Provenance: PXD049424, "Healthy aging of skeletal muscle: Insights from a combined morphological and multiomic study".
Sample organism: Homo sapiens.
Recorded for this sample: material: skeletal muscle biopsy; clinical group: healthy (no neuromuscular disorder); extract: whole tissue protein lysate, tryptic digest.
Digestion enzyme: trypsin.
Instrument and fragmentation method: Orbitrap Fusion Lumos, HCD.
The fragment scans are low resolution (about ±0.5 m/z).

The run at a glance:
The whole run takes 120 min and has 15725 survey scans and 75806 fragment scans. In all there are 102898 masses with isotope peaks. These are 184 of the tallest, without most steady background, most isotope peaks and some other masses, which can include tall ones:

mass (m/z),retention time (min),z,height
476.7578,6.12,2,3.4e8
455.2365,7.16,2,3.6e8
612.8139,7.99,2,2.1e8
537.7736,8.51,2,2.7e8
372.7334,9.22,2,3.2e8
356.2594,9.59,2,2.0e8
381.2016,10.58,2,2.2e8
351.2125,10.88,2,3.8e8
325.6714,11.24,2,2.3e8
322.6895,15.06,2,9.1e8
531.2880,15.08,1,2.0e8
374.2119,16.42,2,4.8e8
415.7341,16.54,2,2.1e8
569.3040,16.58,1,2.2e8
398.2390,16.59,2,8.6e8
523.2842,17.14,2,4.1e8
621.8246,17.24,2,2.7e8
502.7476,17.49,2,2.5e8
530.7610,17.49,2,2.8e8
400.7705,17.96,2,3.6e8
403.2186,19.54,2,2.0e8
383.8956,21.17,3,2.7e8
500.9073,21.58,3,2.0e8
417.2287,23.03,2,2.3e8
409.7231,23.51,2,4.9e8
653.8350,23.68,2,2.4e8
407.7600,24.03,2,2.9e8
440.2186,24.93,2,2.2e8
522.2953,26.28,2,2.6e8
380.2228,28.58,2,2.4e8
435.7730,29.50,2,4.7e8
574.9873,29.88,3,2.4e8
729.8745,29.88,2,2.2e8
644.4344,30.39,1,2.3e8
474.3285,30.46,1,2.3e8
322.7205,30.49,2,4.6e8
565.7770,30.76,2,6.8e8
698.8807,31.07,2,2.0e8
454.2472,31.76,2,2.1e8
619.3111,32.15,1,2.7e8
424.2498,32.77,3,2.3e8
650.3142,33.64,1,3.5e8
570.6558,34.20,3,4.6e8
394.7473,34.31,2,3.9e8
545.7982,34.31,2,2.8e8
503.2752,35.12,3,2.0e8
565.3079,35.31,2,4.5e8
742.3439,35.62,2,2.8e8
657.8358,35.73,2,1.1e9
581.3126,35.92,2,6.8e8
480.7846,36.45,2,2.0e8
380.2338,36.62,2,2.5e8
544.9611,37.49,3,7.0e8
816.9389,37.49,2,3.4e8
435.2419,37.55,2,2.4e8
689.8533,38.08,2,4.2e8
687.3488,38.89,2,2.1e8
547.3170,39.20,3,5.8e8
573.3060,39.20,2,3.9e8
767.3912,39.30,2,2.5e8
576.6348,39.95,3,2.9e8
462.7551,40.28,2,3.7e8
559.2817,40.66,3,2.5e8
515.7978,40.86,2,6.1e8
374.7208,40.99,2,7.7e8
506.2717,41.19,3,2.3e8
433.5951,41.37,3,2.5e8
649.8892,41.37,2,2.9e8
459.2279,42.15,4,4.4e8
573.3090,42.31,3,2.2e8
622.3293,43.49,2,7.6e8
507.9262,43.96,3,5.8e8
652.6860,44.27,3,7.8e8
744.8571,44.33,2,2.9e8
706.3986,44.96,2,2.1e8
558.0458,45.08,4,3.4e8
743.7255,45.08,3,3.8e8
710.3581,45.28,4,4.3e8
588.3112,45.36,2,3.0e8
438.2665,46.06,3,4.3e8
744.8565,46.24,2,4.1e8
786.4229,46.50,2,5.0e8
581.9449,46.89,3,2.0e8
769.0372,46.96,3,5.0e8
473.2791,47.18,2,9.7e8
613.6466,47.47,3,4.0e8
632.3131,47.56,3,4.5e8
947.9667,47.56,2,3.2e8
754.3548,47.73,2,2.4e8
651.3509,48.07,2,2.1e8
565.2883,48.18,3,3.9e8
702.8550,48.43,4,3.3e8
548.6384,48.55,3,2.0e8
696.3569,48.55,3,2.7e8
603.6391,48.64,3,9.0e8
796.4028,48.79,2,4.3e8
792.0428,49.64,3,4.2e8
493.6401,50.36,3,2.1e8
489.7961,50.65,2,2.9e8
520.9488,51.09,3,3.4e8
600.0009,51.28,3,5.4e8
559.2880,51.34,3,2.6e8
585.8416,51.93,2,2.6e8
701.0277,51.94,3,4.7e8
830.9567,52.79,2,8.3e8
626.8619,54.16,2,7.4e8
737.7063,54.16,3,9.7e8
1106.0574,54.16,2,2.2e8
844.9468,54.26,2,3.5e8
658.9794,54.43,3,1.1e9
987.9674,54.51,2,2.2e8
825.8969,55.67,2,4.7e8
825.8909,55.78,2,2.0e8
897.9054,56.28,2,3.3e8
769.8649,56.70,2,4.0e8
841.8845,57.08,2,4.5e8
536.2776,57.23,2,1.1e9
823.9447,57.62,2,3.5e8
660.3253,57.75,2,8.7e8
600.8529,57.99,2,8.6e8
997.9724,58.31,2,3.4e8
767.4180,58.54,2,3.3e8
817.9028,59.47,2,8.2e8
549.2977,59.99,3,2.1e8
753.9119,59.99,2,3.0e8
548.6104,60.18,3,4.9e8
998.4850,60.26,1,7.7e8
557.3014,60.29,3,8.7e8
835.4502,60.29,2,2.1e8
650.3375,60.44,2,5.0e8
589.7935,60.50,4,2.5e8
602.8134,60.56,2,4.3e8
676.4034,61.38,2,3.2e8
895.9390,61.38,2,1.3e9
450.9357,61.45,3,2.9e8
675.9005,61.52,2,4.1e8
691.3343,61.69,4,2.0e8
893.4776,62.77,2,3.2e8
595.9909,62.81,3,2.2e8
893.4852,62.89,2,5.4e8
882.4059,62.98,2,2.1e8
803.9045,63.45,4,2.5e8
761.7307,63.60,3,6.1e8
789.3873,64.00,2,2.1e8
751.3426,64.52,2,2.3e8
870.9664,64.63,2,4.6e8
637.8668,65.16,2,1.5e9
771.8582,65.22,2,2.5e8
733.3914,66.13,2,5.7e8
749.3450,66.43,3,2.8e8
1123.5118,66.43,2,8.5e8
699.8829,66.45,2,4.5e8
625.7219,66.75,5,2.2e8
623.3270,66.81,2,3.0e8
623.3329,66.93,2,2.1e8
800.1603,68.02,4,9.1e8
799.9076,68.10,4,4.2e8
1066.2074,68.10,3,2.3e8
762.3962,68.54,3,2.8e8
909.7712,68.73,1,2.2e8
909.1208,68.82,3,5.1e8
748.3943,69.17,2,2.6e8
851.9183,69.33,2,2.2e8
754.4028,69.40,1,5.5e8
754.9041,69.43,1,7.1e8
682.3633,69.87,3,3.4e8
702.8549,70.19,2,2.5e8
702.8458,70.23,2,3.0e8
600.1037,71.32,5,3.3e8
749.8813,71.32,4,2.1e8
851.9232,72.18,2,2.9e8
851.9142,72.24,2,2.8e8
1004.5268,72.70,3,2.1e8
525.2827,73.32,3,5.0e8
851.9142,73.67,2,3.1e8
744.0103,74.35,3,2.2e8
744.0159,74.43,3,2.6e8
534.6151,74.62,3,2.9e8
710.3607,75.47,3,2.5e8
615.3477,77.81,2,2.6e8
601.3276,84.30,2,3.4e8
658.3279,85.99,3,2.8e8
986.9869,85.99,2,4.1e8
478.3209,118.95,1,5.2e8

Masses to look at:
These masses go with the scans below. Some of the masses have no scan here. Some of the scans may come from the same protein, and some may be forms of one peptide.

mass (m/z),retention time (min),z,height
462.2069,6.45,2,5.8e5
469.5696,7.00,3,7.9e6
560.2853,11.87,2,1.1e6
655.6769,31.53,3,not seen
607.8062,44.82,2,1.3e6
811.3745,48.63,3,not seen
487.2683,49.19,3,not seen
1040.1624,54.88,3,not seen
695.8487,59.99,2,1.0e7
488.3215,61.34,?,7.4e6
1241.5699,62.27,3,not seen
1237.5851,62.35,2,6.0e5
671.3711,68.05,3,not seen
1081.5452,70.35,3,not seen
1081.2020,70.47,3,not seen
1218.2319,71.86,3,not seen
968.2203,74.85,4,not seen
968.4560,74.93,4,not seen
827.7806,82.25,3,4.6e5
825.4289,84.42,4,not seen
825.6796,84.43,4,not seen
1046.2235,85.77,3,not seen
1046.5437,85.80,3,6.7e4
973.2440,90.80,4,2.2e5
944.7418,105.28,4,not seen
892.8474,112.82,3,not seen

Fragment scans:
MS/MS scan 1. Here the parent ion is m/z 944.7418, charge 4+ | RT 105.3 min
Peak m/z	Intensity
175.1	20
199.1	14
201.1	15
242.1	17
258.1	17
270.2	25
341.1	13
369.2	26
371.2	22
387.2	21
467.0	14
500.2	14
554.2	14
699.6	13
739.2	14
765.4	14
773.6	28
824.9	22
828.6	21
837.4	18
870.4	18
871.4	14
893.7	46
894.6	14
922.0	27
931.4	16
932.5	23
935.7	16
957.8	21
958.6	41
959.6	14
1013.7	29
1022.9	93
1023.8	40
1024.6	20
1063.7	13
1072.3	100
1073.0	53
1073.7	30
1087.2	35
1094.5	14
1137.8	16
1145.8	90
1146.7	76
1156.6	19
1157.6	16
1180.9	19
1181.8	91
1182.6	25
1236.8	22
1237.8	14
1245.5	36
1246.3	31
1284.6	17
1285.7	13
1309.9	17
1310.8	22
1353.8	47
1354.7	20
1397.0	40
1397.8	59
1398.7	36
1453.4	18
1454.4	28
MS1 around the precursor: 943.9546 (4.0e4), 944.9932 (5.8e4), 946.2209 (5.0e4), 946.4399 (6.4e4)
Potential peptides:
1. LSSVIQELLSSEQAFVEELQFLQ[Deamidated]SHHLQHLER - 0.65
2. LSSVIQELLSSEQAFVEELQFLQSHHLQ[Deamidated]HLER - 0.15
3. LSSVIQELLSSEQAFVEELQ[Deamidated]FLQSHHLQHLER - 0.10
The peaks do not settle the modification site.
From: Obscurin (OBSCN, Q5VST9)
Ion assignments for the leading candidate: 175.1 y1; 201.1 b2; 270.2 b3-H2O; 369.2 b4-H2O; 387.2 b4; 467.0 y7++; 500.2 b5; 554.2 y4; 773.6 y12++; 837.4 y13++; 870.4 b8; 922.0 b17-H2O++; 931.4 b17++; 932.5 y7; 958.6 y15++; 1022.9 y16++; 1063.7 y17-H2O++; 1072.3 y17++; 1145.8 y18++; 1156.6 y9; 1181.8 y19++; 1245.5 y20++; 1353.8 y22++; 1397.0 y23++

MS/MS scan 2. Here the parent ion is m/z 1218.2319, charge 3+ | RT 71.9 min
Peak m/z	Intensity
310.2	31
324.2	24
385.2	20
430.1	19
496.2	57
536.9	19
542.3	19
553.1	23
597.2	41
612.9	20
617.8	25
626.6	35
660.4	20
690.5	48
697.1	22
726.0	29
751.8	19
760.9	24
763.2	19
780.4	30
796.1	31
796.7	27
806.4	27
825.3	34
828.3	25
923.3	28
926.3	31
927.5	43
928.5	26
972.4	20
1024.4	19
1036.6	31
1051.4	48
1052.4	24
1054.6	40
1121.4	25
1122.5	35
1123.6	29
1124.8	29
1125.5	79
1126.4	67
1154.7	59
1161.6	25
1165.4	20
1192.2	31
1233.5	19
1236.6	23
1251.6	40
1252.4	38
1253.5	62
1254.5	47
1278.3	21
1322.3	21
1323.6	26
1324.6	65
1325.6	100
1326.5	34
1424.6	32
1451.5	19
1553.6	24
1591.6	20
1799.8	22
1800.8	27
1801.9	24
Potential peptides:
1. EQSVHNEVQAEAGASAMLSC[Carbamidomethyl]EVAQAQTEVTWYK via the M+1 peak - 0.80
2. EQSVHNEVQAEAGASAMLSC[Carbamidomethyl]EVAQ[Deamidated]AQTEVTWYK - 0.05
From: Obscurin (OBSCN, Q5VST9)
Ion assignments for the leading candidate: 310.2 y2; 496.2 y3; 597.2 y4; 690.5 b13++; 726.0 b14++; 806.4 b7-H2O; 825.3 y6; 923.3 b8; 926.3 y7; 1051.4 b9; 1052.4 b9 isotope; 1054.6 y8; 1122.5 b10; 1123.6 b10 isotope; 1125.5 y9; 1126.4 y9 isotope; 1165.4 y21++; 1233.5 b11-H2O; 1236.6 y10-NH3; 1251.6 b11; 1253.5 y10; 1254.5 y10 isotope; 1324.6 y11; 1799.8 y15; 1800.8 y15 isotope

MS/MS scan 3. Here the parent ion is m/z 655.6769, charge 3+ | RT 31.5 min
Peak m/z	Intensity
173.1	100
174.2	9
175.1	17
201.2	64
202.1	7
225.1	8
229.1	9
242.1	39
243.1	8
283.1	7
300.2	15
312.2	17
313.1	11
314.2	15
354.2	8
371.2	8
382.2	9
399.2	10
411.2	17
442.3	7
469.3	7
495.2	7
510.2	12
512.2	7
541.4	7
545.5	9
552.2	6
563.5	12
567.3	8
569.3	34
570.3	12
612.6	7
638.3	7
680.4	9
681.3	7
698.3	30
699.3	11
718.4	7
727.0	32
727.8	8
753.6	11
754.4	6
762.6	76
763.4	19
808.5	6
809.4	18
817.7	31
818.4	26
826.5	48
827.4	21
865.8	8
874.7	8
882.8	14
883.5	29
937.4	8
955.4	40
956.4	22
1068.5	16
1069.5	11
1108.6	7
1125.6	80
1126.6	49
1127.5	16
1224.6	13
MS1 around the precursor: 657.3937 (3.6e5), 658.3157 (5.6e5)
Potential peptides:
1. TVLQAGGNVGLEQEGTVHR - 0.99
From: Obscurin (OBSCN, Q5VST9)
Ion assignments: 173.1 a2; 175.1 y1; 201.2 b2; 312.2 y2; 314.2 b3; 371.2 b8++; 411.2 y3; 442.3 b4; 512.2 y4; 563.5 y10++; 569.3 y5; 680.4 y6-H2O; 698.3 y6; 699.3 y6 isotope; 727.0 y14++; 762.6 y15++; 808.5 y7-H2O; 809.4 y7-NH3; 826.5 y7; 882.8 y17++; 937.4 y8-H2O; 955.4 y8; 956.4 y8 isotope; 1068.5 y9; 1069.5 y9 isotope; 1108.6 y10-NH3; 1125.6 y10; 1126.6 y10 isotope; 1224.6 y11

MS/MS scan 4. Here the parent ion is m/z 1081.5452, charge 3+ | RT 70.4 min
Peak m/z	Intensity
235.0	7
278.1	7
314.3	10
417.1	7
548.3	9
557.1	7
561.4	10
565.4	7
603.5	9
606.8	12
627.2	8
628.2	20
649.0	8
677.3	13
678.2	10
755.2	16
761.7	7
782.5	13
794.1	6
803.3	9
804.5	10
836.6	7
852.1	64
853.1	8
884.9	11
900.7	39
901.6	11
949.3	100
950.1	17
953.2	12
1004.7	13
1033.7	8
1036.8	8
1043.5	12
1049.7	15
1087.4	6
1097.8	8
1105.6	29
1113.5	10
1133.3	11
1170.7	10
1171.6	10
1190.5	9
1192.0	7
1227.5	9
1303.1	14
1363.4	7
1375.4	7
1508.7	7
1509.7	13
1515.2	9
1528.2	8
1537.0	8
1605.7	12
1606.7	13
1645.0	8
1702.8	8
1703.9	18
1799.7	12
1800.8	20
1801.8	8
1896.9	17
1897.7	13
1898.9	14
Potential peptides:
1. YAEEALLAGDPSQPPPPPLQHYLEQPVER via the M+1 peak - 0.55
2. YAEEALLAGDPSQ[Deamidated]PPPPPLQHYLEQPVER - 0.20
3. YAEEALLAGDPSQPPPPPLQ[Deamidated]HYLEQPVER - 0.10
From: Obscurin (OBSCN, Q5VST9)
Ion assignments for the leading candidate: 235.0 b2; 628.2 y5; 677.3 b6; 755.2 y12++; 803.3 y13++; 852.1 y14++; 900.7 y15++; 949.3 y16++; 1036.8 b20++; 1170.7 y9; 1375.4 y25++; 1508.7 y12; 1605.7 y13; 1606.7 y13 isotope; 1702.8 y14; 1799.7 y15; 1896.9 y16

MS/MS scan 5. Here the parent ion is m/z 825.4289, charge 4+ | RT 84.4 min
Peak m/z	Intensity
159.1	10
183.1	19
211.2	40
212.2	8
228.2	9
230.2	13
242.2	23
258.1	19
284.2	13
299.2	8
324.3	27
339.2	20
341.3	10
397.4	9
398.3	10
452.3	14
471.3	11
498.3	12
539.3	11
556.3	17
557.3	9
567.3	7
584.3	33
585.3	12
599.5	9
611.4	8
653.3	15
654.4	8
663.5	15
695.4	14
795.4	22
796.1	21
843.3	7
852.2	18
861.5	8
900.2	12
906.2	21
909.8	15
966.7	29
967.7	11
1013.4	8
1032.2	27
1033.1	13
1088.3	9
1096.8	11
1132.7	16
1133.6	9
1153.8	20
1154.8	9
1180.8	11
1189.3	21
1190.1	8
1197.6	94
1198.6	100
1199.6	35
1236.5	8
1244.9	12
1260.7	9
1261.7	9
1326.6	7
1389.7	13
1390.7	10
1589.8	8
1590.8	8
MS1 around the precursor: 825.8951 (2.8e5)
Potential peptides:
1. WALGGVPLQANEMNDITVEQGTLHLLTLHK - 0.90
From: Obscurin (OBSCN, Q5VST9)
Ion assignments: 159.1 imm(W); 230.2 a2; 258.1 b2; 284.2 y2; 341.3 b7++; 397.4 y3; 498.3 y4; 556.3 a6; 584.3 b6; 585.3 b6 isotope; 611.4 y5; 653.3 a7; 663.5 b7-H2O; 695.4 y12++; 795.4 y14++; 852.2 y15++; 861.5 y7; 906.2 b17++ or y24+++; 909.8 y16++; 966.7 y17++; 1032.2 y18++; 1096.8 y19++; 1132.7 y10; 1133.6 y10 isotope; 1153.8 y20++; 1189.3 y21++; 1236.5 b12; 1260.7 y11; 1261.7 y11 isotope; 1389.7 y12; 1390.7 y12 isotope; 1589.8 y14; 1590.8 y14 isotope

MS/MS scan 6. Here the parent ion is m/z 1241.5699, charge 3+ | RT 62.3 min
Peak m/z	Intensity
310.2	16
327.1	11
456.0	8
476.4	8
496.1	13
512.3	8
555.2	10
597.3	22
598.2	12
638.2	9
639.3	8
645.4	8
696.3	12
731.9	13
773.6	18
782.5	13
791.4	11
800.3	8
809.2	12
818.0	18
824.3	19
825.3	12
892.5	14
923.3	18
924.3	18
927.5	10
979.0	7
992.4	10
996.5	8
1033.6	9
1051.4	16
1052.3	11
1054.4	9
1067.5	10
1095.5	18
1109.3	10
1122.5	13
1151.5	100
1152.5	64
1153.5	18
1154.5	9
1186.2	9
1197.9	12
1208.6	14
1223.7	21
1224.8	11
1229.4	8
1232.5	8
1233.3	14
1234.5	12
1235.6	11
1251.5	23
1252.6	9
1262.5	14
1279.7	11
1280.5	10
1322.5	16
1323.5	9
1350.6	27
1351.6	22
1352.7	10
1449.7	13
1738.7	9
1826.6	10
Potential peptides:
1. EQSVHNEVQAEAGTTAMLSC[Carbamidomethyl]EVAQPQTEVTWYK via the M+1 peak - 0.75
2. EQSVHNEVQAEAGTTAMLSC[Carbamidomethyl]EVAQ[Deamidated]PQTEVTWYK - 0.05
The extra dalton could be deamidation or an isotope peak.
From: Obscurin (OBSCN, Q5VST9), if the peptide is right
Ion assignments for the leading candidate: 310.2 y2; 327.1 b3-H2O; 496.1 y3; 597.3 y4; 696.3 y5; 791.4 b15++; 818.0 b16-H2O++; 824.3 b7; 892.5 b17++; 923.3 b8; 992.4 b19++; 1051.4 b9; 1052.3 b9 isotope; 1054.4 y8; 1122.5 b10; 1151.5 y9; 1152.5 y9 isotope; 1251.5 b11; 1252.6 b11 isotope; 1262.5 y10-NH3; 1279.7 y10; 1280.5 y10 isotope; 1322.5 b12; 1323.5 b12 isotope; 1350.6 y11; 1449.7 y12; 1738.7 y14

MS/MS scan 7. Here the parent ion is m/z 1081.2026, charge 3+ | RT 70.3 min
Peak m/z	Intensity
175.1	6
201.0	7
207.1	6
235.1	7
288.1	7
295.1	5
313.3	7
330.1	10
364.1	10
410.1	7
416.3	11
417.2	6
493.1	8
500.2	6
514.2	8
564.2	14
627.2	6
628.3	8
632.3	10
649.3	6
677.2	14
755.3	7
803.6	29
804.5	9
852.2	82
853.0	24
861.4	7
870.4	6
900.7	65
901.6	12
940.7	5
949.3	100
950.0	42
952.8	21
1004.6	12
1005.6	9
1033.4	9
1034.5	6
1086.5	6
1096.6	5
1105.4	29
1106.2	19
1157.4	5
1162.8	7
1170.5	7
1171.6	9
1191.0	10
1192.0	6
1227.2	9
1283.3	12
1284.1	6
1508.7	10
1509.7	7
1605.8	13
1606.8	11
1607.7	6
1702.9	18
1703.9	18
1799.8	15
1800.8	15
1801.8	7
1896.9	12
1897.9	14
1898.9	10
Potential peptides:
1. YAEEALLAGDPSQPPPPPLQHYLEQPVER - 0.90
From: Obscurin (OBSCN, Q5VST9)
Ion assignments: 175.1 y1; 207.1 a2; 235.1 b2; 364.1 b3; 493.1 b4; 500.2 y4; 564.2 b5; 628.3 y5; 649.3 a6; 677.2 b6; 803.6 y13++; 852.2 y14++; 861.4 b8; 870.4 y7; 900.7 y15++; 949.3 y16++; 1033.4 y8 or b10; 1105.4 y19++ or b21++; 1162.8 y20++; 1170.5 y9; 1191.0 y21++; 1283.3 y23++; 1508.7 y12; 1509.7 y12 isotope; 1605.8 y13; 1606.8 y13 isotope; 1702.9 y14; 1703.9 y14 isotope; 1799.8 y15; 1800.8 y15 isotope; 1896.9 y16; 1897.9 y16 isotope

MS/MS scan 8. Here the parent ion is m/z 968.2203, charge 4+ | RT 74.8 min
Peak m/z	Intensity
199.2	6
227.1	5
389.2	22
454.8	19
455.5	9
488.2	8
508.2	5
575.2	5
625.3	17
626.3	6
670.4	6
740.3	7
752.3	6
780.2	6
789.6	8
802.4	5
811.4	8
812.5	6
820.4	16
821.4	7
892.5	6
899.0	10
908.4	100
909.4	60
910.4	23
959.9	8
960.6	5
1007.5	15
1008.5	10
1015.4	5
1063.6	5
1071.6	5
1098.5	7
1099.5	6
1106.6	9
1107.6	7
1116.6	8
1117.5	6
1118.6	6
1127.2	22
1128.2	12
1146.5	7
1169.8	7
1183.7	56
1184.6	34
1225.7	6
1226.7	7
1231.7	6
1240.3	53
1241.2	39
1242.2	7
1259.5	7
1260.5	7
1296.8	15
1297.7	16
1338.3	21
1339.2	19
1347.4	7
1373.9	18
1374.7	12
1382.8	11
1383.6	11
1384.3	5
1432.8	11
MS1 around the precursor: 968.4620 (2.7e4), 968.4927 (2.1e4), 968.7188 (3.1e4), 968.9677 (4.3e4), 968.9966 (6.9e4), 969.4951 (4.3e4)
Potential peptides:
1. LLEEDDHYMINEDQQGGHQLIITAVVPADMGVYR - 0.99
From: Obscurin (OBSCN, Q5VST9)
Ion assignments: 199.2 a2; 227.1 b2; 454.8 y8++; 508.2 b8++; 625.3 y5; 626.3 y5 isotope; 740.3 y6; 811.4 y7; 908.4 y8; 909.4 y8 isotope; 1007.5 y9; 1008.5 y9 isotope; 1015.4 b8; 1106.6 y10; 1107.6 y10 isotope; 1127.2 y21++ or b19++; 1146.5 b9; 1183.7 b20++; 1240.3 b21++; 1259.5 b10; 1296.8 b22++; 1338.3 b23-H2O++; 1347.4 b23++; 1382.8 b24++

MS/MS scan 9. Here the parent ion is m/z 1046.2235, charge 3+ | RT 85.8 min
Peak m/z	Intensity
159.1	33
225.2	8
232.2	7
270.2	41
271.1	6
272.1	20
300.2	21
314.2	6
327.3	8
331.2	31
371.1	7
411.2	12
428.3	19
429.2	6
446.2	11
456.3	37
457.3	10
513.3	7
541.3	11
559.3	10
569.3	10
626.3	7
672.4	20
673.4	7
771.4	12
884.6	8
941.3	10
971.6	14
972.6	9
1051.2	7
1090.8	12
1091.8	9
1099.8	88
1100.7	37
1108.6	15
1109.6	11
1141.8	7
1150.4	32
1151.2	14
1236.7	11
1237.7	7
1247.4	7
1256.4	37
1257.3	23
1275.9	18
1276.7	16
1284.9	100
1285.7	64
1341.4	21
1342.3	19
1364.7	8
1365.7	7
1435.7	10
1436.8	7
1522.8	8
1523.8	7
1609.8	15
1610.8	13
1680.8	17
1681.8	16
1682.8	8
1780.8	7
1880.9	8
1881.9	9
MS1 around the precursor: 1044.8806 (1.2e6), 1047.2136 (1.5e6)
Potential peptides:
1. GVLWIGPDTPGYTVASSAQQHSLVLLDVGR - 0.99
From: Obscurin (OBSCN, Q5VST9)
Ion assignments: 159.1 imm(W); 232.2 y2; 270.2 b3; 314.2 y3-NH3; 331.2 y3; 428.3 y4-H2O or a4; 446.2 y4; 456.3 b4; 457.3 b4 isotope; 541.3 y5-H2O or a5; 559.3 y5; 569.3 b5; 626.3 b6; 672.4 y6; 673.4 y6 isotope; 771.4 y7; 884.6 y8; 941.3 y18++; 971.6 y9; 972.6 y9 isotope; 1051.2 y20++; 1099.8 y21++; 1108.6 y10; 1109.6 y10 isotope; 1150.4 y22++; 1236.7 y11; 1237.7 y11 isotope; 1256.4 y24++; 1275.9 y25-H2O++; 1284.9 y25++; 1341.4 y26++; 1364.7 y12; 1365.7 y12 isotope; 1435.7 y13; 1436.8 y13 isotope; 1522.8 y14; 1523.8 y14 isotope; 1609.8 y15; 1610.8 y15 isotope; 1680.8 y16; 1681.8 y16 isotope; 1880.9 y18; 1881.9 y18 isotope

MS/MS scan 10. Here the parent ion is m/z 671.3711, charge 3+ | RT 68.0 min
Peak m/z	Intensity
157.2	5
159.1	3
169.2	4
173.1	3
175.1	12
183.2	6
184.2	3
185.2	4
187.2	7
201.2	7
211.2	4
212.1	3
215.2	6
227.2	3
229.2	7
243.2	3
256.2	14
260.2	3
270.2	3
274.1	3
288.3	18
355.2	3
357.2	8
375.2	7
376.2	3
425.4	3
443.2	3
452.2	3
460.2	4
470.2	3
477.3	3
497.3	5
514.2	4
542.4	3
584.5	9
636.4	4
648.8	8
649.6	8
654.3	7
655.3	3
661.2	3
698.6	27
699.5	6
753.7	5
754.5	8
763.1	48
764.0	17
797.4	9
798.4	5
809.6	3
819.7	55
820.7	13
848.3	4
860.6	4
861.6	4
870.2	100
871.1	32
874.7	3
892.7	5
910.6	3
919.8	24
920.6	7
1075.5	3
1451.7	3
Potential peptides:
1. SSVTLEVELTRPWPELR - 0.90
From: Obscurin (OBSCN, Q5VST9)
Ion assignments: 159.1 imm(W); 175.1 y1 or b2; 256.2 b3-H2O; 270.2 y2-H2O; 274.1 b3; 288.3 y2; 357.2 b4-H2O; 375.2 b4; 470.2 b5-H2O; 477.3 y7++; 497.3 y4-NH3; 514.2 y4; 584.5 y9++; 648.8 y10++; 698.6 y11++; 763.1 y12++; 797.4 y6; 819.7 y13++; 870.2 y14++; 919.8 y15++ or b16++

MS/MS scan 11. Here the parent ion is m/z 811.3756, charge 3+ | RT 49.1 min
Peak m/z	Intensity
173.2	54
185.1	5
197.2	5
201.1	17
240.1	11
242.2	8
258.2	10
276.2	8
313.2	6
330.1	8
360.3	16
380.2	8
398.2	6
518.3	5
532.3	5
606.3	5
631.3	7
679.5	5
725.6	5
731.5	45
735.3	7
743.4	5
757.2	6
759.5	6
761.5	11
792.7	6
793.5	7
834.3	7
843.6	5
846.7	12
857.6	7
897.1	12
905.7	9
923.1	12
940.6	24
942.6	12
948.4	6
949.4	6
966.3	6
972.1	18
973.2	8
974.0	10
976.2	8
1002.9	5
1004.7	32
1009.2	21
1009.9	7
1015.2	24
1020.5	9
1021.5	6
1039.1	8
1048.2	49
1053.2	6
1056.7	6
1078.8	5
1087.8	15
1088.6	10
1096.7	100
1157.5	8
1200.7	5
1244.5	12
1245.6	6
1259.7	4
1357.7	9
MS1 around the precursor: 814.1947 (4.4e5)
Potential peptides: not identified

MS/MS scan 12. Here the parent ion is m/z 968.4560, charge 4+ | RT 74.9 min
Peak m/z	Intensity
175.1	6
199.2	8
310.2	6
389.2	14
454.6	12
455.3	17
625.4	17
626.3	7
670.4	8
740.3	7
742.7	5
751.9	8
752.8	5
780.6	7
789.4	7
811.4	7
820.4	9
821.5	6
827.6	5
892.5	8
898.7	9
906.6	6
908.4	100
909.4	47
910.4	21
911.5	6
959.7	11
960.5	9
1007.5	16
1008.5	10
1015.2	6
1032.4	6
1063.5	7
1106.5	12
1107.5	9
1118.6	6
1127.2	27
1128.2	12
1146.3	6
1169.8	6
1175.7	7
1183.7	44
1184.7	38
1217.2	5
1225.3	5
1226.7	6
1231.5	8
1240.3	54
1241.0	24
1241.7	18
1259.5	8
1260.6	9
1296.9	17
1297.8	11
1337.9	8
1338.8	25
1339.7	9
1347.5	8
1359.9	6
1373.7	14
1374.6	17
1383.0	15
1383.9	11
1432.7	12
Potential peptides:
1. LLEEDDHYMIN[Deamidated]EDQQGGHQLIITAVVPADMGVYR - 0.30
2. LLEEDDHYMINEDQQ[Deamidated]GGHQLIITAVVPADMGVYR - 0.15
3. LLEEDDHYMINEDQQGGHQ[Deamidated]LIITAVVPADMGVYR - 0.15
4. LLEEDDHYMINEDQQGGHQLIITAVVPADMGVYR via the M+1 peak - 0.15
From: Obscurin (OBSCN, Q5VST9), if the peptide is right
Ion assignments for the leading candidate: 175.1 y1; 199.2 a2; 625.4 y5; 626.3 y5 isotope; 740.3 y6; 811.4 y7; 898.7 b23+++; 908.4 y8; 909.4 y8 isotope; 1007.5 y9; 1008.5 y9 isotope; 1106.5 y10; 1107.5 y10 isotope; 1127.2 y21++; 1183.7 b20++; 1241.0 b21++; 1259.5 b10; 1260.6 y12-H2O; 1296.9 b22++; 1338.8 b23-H2O++; 1347.5 b23++; 1373.7 y13-H2O; 1383.0 b24++; 1432.7 b25++

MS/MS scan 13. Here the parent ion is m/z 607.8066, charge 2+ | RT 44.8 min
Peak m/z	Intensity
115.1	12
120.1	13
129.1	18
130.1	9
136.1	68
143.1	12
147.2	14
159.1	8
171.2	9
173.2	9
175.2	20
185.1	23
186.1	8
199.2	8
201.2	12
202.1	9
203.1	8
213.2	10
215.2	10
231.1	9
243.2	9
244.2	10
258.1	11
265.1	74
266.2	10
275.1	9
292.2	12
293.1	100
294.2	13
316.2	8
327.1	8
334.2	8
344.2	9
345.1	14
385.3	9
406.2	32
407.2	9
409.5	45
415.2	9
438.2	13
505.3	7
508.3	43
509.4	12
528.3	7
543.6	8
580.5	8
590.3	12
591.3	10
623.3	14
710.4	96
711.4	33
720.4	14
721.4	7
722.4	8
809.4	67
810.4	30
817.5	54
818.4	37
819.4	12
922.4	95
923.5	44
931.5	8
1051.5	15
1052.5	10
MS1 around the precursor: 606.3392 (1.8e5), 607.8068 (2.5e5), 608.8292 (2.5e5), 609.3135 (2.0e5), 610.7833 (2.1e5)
Potential peptides:
1. YELVSDGLYR - 0.99
From: Obscurin (OBSCN, Q5VST9)
Ion assignments: 175.2 y1; 265.1 a2; 275.1 b2-H2O; 293.1 b2; 406.2 b3; 407.2 b3 isotope; 505.3 b4; 508.3 y4; 509.4 y4 isotope; 623.3 y5; 710.4 y6; 711.4 y6 isotope; 809.4 y7; 810.4 y7 isotope; 922.4 y8; 923.5 y8 isotope; 1051.5 y9; 1052.5 y9 isotope

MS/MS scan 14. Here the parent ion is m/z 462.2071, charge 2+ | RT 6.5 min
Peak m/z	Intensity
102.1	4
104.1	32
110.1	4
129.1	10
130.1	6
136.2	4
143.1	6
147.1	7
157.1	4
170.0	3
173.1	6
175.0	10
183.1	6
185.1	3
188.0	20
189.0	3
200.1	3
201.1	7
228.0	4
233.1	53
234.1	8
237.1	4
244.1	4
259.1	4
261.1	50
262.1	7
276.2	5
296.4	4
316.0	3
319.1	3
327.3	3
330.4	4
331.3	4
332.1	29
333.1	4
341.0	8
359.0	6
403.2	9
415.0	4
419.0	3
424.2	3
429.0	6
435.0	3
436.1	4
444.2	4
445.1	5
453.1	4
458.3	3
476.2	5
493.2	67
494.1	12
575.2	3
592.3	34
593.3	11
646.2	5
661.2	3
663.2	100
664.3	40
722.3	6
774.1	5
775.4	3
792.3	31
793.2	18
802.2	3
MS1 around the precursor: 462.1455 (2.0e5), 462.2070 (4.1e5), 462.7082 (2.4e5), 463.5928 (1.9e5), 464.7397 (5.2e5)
Potential peptides:
1. MEAVGC[Carbamidomethyl]TR - 0.99
From: Obscurin (OBSCN, Q5VST9)
Ion assignments: 157.1 y1-H2O; 175.0 y1; 233.1 a2; 259.1 y2-NH3; 261.1 b2; 276.2 y2; 332.1 b3; 403.2 a4; 436.1 y3; 476.2 y4-NH3; 493.2 y4; 494.1 y4 isotope; 575.2 y5-NH3; 592.3 y5; 593.3 y5 isotope; 663.2 y6; 664.3 y6 isotope; 792.3 y7; 793.2 y7 isotope

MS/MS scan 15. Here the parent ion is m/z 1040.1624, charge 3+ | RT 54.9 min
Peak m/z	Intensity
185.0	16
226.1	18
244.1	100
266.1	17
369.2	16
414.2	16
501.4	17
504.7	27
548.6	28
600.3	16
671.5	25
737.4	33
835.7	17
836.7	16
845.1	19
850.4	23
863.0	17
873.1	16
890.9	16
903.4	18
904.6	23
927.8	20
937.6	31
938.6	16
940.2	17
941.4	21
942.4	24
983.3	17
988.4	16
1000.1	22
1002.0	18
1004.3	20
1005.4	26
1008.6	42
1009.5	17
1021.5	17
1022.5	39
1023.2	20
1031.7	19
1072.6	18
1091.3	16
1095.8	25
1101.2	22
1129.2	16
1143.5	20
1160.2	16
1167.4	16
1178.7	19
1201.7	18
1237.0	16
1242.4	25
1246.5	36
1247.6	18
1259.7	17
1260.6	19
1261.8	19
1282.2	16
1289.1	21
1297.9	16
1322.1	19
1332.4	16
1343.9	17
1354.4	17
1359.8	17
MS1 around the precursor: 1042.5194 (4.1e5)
Potential peptides:
1. QHQGTYTC[Carbamidomethyl]IASNAAGQALC[Trioxidation]SASLHVSGLPK - 0.90
From: Obscurin (OBSCN, Q5VST9)
Ion assignments: 226.1 b4++ or y2-H2O; 244.1 y2; 266.1 b2; 369.2 y7++; 414.2 y4; 501.4 y5; 600.3 y6; 737.4 y7; 845.1 b16++; 850.4 y8; 937.6 y9; 938.6 y9 isotope; 1008.6 y10; 1009.5 y10 isotope; 1091.3 b21++; 1095.8 y11; 1246.5 y12; 1359.8 y13

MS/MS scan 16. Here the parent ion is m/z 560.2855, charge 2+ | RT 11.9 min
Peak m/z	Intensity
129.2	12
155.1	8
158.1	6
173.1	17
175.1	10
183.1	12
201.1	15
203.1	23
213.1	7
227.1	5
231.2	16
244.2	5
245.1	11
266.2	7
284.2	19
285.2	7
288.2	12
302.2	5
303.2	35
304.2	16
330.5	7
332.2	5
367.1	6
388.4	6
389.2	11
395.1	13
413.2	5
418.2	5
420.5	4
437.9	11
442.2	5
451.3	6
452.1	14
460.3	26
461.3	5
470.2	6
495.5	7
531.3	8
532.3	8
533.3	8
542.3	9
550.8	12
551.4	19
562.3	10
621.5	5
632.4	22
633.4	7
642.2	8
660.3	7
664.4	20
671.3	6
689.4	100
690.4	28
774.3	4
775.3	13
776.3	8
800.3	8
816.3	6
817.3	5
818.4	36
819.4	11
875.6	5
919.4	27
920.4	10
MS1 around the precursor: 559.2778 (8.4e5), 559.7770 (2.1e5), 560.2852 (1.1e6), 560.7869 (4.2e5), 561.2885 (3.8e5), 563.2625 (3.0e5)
Potential peptides:
1. EATEGATATLR - 0.99
From: Obscurin (OBSCN, Q5VST9)
Ion assignments: 158.1 y1-NH3; 173.1 a2; 175.1 y1; 183.1 b2-H2O; 201.1 b2; 284.2 b3-H2O; 288.2 y2; 302.2 b3; 389.2 y3; 413.2 b4-H2O; 442.2 y4-H2O; 460.3 y4; 461.3 y4 isotope; 470.2 b5-H2O; 531.3 a6; 551.4 p-H2O++; 632.4 y6; 633.4 y6 isotope; 642.2 b7-H2O; 660.3 b7; 671.3 y7-H2O; 689.4 y7; 690.4 y7 isotope; 800.3 y8-H2O; 818.4 y8; 819.4 y8 isotope; 919.4 y9; 920.4 y9 isotope

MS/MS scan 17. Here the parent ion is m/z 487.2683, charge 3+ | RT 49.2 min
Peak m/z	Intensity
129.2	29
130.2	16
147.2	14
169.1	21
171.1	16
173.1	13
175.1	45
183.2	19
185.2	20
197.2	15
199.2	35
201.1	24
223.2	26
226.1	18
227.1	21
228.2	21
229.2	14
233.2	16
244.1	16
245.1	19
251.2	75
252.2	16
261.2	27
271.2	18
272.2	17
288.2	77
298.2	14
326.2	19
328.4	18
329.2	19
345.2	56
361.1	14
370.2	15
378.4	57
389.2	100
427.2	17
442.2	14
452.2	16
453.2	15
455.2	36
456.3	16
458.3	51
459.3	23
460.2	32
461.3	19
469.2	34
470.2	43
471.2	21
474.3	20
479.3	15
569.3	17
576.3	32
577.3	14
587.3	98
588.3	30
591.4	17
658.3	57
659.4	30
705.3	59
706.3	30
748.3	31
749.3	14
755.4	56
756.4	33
Potential peptides:
1. HLPLDEPAELGLR - 0.99
From: Obscurin (OBSCN, Q5VST9)
Ion assignments: 173.1 y3++; 175.1 y1; 223.2 a2; 233.2 b2-H2O; 251.2 b2; 288.2 y2; 345.2 y3; 378.4 y7++; 458.3 y4; 569.3 y5-H2O; 576.3 b5; 577.3 b5 isotope; 587.3 y5; 588.3 y5 isotope; 658.3 y6; 659.4 y6 isotope; 705.3 b6; 706.3 b6 isotope; 755.4 y7; 756.4 y7 isotope

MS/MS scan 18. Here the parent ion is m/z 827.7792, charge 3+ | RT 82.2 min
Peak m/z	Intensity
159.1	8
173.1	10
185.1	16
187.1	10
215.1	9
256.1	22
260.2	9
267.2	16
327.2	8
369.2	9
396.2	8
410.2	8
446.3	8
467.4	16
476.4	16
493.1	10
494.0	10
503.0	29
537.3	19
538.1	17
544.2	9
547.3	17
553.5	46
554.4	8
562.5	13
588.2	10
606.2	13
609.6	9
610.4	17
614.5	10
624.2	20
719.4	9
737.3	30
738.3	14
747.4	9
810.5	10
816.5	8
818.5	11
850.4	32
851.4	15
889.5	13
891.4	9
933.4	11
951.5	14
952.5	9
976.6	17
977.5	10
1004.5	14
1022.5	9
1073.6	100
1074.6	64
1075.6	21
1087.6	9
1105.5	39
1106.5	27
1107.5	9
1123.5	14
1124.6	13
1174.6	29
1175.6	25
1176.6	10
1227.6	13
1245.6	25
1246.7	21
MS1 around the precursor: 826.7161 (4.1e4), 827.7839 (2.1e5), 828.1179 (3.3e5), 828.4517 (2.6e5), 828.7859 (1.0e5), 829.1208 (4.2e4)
Potential peptides:
1. EHEDIILTATLATPSAATVTWLK - 0.99
From: Obscurin (OBSCN, Q5VST9)
Ion assignments: 159.1 imm(W); 256.1 b4++; 260.2 y2; 267.2 b2; 369.2 b6++; 396.2 b3; 446.3 y3; 476.4 b8++; 493.1 b4-H2O; 537.3 y10++; 547.3 y4; 553.5 b10-H2O++; 562.5 b10++; 606.2 b5-H2O; 624.2 b5; 719.4 b6-H2O; 737.3 b6; 738.3 b6 isotope; 747.4 y6; 816.5 y16++; 818.5 y7; 850.4 b7; 851.4 b7 isotope; 889.5 y8; 951.5 b8; 952.5 b8 isotope; 976.6 y9; 977.5 y9 isotope; 1004.5 b9-H2O; 1022.5 b9; 1073.6 y10; 1074.6 y10 isotope; 1105.5 b10-H2O; 1106.5 b10-H2O isotope; 1123.5 b10; 1124.6 b10 isotope; 1174.6 y11; 1175.6 y11 isotope; 1245.6 y12; 1246.7 y12 isotope

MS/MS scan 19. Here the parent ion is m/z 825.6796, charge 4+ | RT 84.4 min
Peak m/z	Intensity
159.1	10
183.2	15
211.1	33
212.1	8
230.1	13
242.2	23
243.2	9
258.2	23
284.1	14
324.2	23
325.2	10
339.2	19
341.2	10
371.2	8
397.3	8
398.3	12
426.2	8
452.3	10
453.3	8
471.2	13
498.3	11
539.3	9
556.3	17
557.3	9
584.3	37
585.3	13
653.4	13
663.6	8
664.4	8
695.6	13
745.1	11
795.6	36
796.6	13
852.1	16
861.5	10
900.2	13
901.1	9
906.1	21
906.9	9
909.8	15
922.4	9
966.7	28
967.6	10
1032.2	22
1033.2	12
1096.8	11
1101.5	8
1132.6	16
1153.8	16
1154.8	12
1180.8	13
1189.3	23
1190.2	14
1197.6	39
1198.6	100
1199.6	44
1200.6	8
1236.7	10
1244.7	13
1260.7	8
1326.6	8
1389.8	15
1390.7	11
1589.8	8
Potential peptides:
1. WALGGVPLQAN[Deamidated]EMNDITVEQGTLHLLTLHK - 0.25
2. WALGGVPLQANEMNDITVEQGTLHLLTLHK via the M+1 peak - 0.25
3. WALGGVPLQANEMN[Deamidated]DITVEQGTLHLLTLHK - 0.25
4. WALGGVPLQ[Deamidated]ANEMNDITVEQGTLHLLTLHK - 0.20
From: Obscurin (OBSCN, Q5VST9)
Ion assignments for the leading candidate: 159.1 imm(W); 230.1 a2; 258.2 b2; 284.1 y2; 371.2 b3; 397.3 y3; 498.3 y4; 556.3 a6; 584.3 b6; 585.3 b6 isotope; 653.4 a7; 695.6 y12++; 745.1 y13++; 795.6 y14++; 852.1 y15++; 861.5 y7; 909.8 y16++; 922.4 b9; 966.7 y17++; 1032.2 y18++; 1096.8 y19++; 1132.6 y10; 1244.7 y22-H2O++; 1260.7 y11; 1389.8 y12; 1390.7 y12 isotope; 1589.8 y14

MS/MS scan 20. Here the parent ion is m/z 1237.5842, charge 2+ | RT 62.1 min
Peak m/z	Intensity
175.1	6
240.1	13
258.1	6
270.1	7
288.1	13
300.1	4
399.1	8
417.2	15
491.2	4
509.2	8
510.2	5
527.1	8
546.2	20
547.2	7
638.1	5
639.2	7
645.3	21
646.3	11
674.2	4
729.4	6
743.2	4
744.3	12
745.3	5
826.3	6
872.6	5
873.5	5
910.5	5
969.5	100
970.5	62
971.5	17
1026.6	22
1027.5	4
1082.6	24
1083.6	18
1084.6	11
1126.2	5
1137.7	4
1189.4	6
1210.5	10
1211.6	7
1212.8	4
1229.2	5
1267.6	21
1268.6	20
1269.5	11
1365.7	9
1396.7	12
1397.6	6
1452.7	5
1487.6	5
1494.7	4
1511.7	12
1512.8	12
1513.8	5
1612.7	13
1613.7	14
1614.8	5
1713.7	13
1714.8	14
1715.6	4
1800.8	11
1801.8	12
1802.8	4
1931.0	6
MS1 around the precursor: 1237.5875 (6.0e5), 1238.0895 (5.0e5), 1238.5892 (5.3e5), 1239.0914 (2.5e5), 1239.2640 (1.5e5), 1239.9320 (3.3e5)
Potential peptides:
1. EQEGTESTTDEGQLPQVVEELR - 0.99
From: Obscurin (OBSCN, Q5VST9)
Ion assignments: 175.1 y1; 240.1 b2-H2O; 258.1 b2; 270.1 y2-H2O; 288.1 y2; 399.1 y3-H2O; 417.2 y3; 527.1 b5-H2O; 546.2 y4; 547.2 y4 isotope; 645.3 y5; 646.3 y5 isotope; 674.2 b6; 743.2 b7-H2O; 744.3 y6; 745.3 y6 isotope; 872.6 y7; 969.5 y8; 970.5 y8 isotope; 1082.6 y9; 1083.6 y9 isotope; 1189.4 b11-H2O; 1210.5 y10; 1211.6 y10 isotope; 1267.6 y11; 1268.6 y11 isotope; 1396.7 y12; 1397.6 y12 isotope; 1487.6 b14-H2O; 1494.7 y13-NH3; 1511.7 y13; 1512.8 y13 isotope; 1612.7 y14; 1613.7 y14 isotope; 1713.7 y15; 1714.8 y15 isotope; 1800.8 y16; 1801.8 y16 isotope

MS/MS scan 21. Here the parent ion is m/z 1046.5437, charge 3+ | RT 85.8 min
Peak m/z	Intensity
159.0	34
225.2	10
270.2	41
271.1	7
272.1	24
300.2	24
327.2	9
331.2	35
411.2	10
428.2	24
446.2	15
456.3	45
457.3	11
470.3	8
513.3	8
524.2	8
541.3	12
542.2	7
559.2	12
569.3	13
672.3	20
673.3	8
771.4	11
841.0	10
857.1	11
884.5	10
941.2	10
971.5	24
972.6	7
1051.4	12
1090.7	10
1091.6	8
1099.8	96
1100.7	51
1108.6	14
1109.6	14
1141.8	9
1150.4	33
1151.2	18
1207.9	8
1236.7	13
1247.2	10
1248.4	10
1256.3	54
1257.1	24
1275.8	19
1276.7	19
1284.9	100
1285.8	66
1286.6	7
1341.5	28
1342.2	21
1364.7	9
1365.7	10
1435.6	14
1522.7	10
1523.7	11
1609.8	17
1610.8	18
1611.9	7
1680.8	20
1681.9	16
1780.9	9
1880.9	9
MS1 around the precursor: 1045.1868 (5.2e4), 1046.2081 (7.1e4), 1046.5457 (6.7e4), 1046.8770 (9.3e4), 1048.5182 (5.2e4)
Potential peptides:
1. GVLWIGPDTPGYTVASSAQQHSLVLLDVGR via the M+1 peak - 0.30
2. GVLWIGPDTPGYTVASSAQ[Deamidated]QHSLVLLDVGR - 0.10
The extra dalton could be deamidation or an isotope peak.
From: Obscurin (OBSCN, Q5VST9), if the peptide is right
Ion assignments for the leading candidate: 159.0 imm(W); 270.2 b3; 331.2 y3; 428.2 y4-H2O or a4; 446.2 y4; 456.3 b4; 457.3 b4 isotope; 470.3 b9++; 541.3 a5 or y5-H2O; 559.2 y5; 569.3 b5; 672.3 y6; 673.3 y6 isotope; 771.4 y7; 841.0 y16++; 857.1 y25+++; 884.5 y8; 941.2 y18++; 971.5 y9; 972.6 y9 isotope; 1051.4 y20++; 1090.7 y21-H2O++ or y10-H2O; 1099.8 y21++; 1108.6 y10; 1150.4 y22++; 1207.9 y23++; 1236.7 y11; 1247.2 y24-H2O++; 1256.3 y24++; 1275.8 y25-H2O++; 1284.9 y25++; 1341.5 y26++; 1364.7 y12; 1522.7 y14; 1523.7 y14 isotope; 1609.8 y15; 1610.8 y15 isotope; 1680.8 y16; 1681.9 y16 isotope; 1880.9 y18

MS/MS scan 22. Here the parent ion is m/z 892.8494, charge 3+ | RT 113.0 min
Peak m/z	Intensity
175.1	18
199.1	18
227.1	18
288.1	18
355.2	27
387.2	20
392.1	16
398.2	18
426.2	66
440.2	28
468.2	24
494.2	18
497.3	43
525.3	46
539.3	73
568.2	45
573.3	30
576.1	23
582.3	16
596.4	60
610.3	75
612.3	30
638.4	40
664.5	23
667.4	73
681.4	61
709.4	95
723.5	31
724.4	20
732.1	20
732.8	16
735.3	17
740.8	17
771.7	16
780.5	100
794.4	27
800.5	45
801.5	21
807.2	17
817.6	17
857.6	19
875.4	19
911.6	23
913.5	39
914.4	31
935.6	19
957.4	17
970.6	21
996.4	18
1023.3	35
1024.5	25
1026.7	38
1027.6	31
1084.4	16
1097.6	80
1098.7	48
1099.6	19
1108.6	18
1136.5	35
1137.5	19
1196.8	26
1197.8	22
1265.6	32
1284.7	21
Potential peptides:
1. IRVENPNSLLEQSVALLNLWVIR - 0.99
From: Ankyrin-1 (ANK1, P16157)
Ion assignments: 175.1 y1; 288.1 y2; 355.2 b6++; 387.2 y3; 573.3 y4; 612.3 b5; 709.4 b6; 740.8 b13++; 800.5 y6; 801.5 y6 isotope; 913.5 y7; 996.4 b18++; 1026.7 y8; 1027.6 y8 isotope; 1097.6 y9; 1098.7 y9 isotope; 1136.5 b10 or b20-H2O++; 1196.8 y10; 1197.8 y10 isotope; 1265.6 b11

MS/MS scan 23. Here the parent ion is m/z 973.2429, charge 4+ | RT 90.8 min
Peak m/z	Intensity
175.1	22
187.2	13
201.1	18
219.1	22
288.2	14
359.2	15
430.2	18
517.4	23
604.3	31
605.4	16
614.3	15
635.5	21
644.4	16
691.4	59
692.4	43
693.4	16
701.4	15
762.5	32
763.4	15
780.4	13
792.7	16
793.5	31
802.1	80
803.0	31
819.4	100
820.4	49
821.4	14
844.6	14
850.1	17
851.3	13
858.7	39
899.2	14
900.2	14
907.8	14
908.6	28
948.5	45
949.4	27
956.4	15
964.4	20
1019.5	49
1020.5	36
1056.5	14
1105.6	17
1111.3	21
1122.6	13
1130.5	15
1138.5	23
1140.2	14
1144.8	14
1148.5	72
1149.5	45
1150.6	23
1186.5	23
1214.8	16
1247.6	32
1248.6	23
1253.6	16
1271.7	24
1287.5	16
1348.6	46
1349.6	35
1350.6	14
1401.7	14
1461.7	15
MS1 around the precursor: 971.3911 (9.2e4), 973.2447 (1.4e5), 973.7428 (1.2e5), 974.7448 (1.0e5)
Potential peptides:
1. FAISQSGASHSLTISDLVLEDAGQITVEAEGASSSAALR via the M+1 peak - 0.85
From: Obscurin (OBSCN, Q5VST9)
Ion assignments: 175.1 y1; 201.1 b2-H2O; 219.1 b2; 288.2 y2; 359.2 y3; 430.2 y4; 517.4 y5; 604.3 y6; 605.4 y6 isotope; 644.4 b13++; 691.4 y7; 762.5 y8; 763.4 y8 isotope; 802.1 b16++; 819.4 y9; 820.4 y9 isotope; 858.7 b17++; 948.5 y10; 949.4 y10 isotope; 964.4 b19++; 1019.5 y11; 1020.5 y11 isotope; 1056.5 b11-NH3; 1130.5 y12-H2O; 1148.5 y12; 1149.5 y12 isotope; 1186.5 b12; 1214.8 b24++; 1247.6 y13; 1248.6 y13 isotope; 1348.6 y14; 1349.6 y14 isotope; 1461.7 y15

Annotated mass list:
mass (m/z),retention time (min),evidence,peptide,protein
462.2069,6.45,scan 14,MEAVGC[Carbamidomethyl]TR,OBSCN
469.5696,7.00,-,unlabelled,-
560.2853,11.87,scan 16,EATEGATATLR,OBSCN
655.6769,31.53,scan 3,TVLQAGGNVGLEQEGTVHR,OBSCN
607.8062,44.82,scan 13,YELVSDGLYR,OBSCN
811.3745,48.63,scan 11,unlabelled,-
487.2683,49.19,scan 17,HLPLDEPAELGLR,OBSCN
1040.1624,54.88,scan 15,QHQGTYTC[Carbamidomethyl]IASNAAGQALC[Trioxidation]SASLHVSGLPK,OBSCN
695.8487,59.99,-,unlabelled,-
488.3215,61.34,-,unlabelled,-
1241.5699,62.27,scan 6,EQSVHNEVQAEAGTTAMLSC[Carbamidomethyl]EVAQPQTEVTWYK via the M+1 peak (uncertain),"OBSCN, if the peptide is right"
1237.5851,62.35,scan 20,EQEGTESTTDEGQLPQVVEELR,OBSCN
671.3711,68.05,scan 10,SSVTLEVELTRPWPELR,OBSCN
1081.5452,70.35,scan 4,YAEEALLAGDPSQPPPPPLQHYLEQPVER via the M+1 peak (modification uncertain),OBSCN
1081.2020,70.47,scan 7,YAEEALLAGDPSQPPPPPLQHYLEQPVER,OBSCN
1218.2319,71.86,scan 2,EQSVHNEVQAEAGASAMLSC[Carbamidomethyl]EVAQAQTEVTWYK via the M+1 peak (modification uncertain),OBSCN
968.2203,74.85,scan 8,LLEEDDHYMINEDQQGGHQLIITAVVPADMGVYR,OBSCN
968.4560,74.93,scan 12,LLEEDDHYMIN[Deamidated]EDQQGGHQLIITAVVPADMGVYR (only a guess),"OBSCN, if the peptide is right"
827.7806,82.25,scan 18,EHEDIILTATLATPSAATVTWLK,OBSCN
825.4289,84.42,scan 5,WALGGVPLQANEMNDITVEQGTLHLLTLHK,OBSCN
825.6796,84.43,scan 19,WALGGVPLQAN[Deamidated]EMNDITVEQGTLHLLTLHK (modification uncertain),OBSCN
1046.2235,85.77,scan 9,GVLWIGPDTPGYTVASSAQQHSLVLLDVGR,OBSCN
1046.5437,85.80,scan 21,GVLWIGPDTPGYTVASSAQQHSLVLLDVGR via the M+1 peak (only a guess),"OBSCN, if the peptide is right"
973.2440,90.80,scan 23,FAISQSGASHSLTISDLVLEDAGQITVEAEGASSSAALR via the M+1 peak,OBSCN
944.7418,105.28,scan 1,LSSVIQELLSSEQAFVEELQFLQ[Deamidated]SHHLQHLER (site uncertain),OBSCN
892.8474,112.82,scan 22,IRVENPNSLLEQSVALLNLWVIR,ANK1

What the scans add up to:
- Scans 1, 2, 3, 4, 5, 7, 8, 9, 10, 13, 14, 15, 16, 17, 18, 19, 20 and 23: 16 peptides of Obscurin (OBSCN, Q5VST9). These scans cover residues 1077-1109, 1398-1405, 1732-1754, 1944-1982, 2003-2019, 2335-2344, 2417-2435, 3284-3294, 4283-4312, 5165-5198, 5246-5267, 5412-5471, 5694-5725, 5807-5835 and 7403-7415 of its 7968 residues. Scans 6, 12 and 21 may belong here too.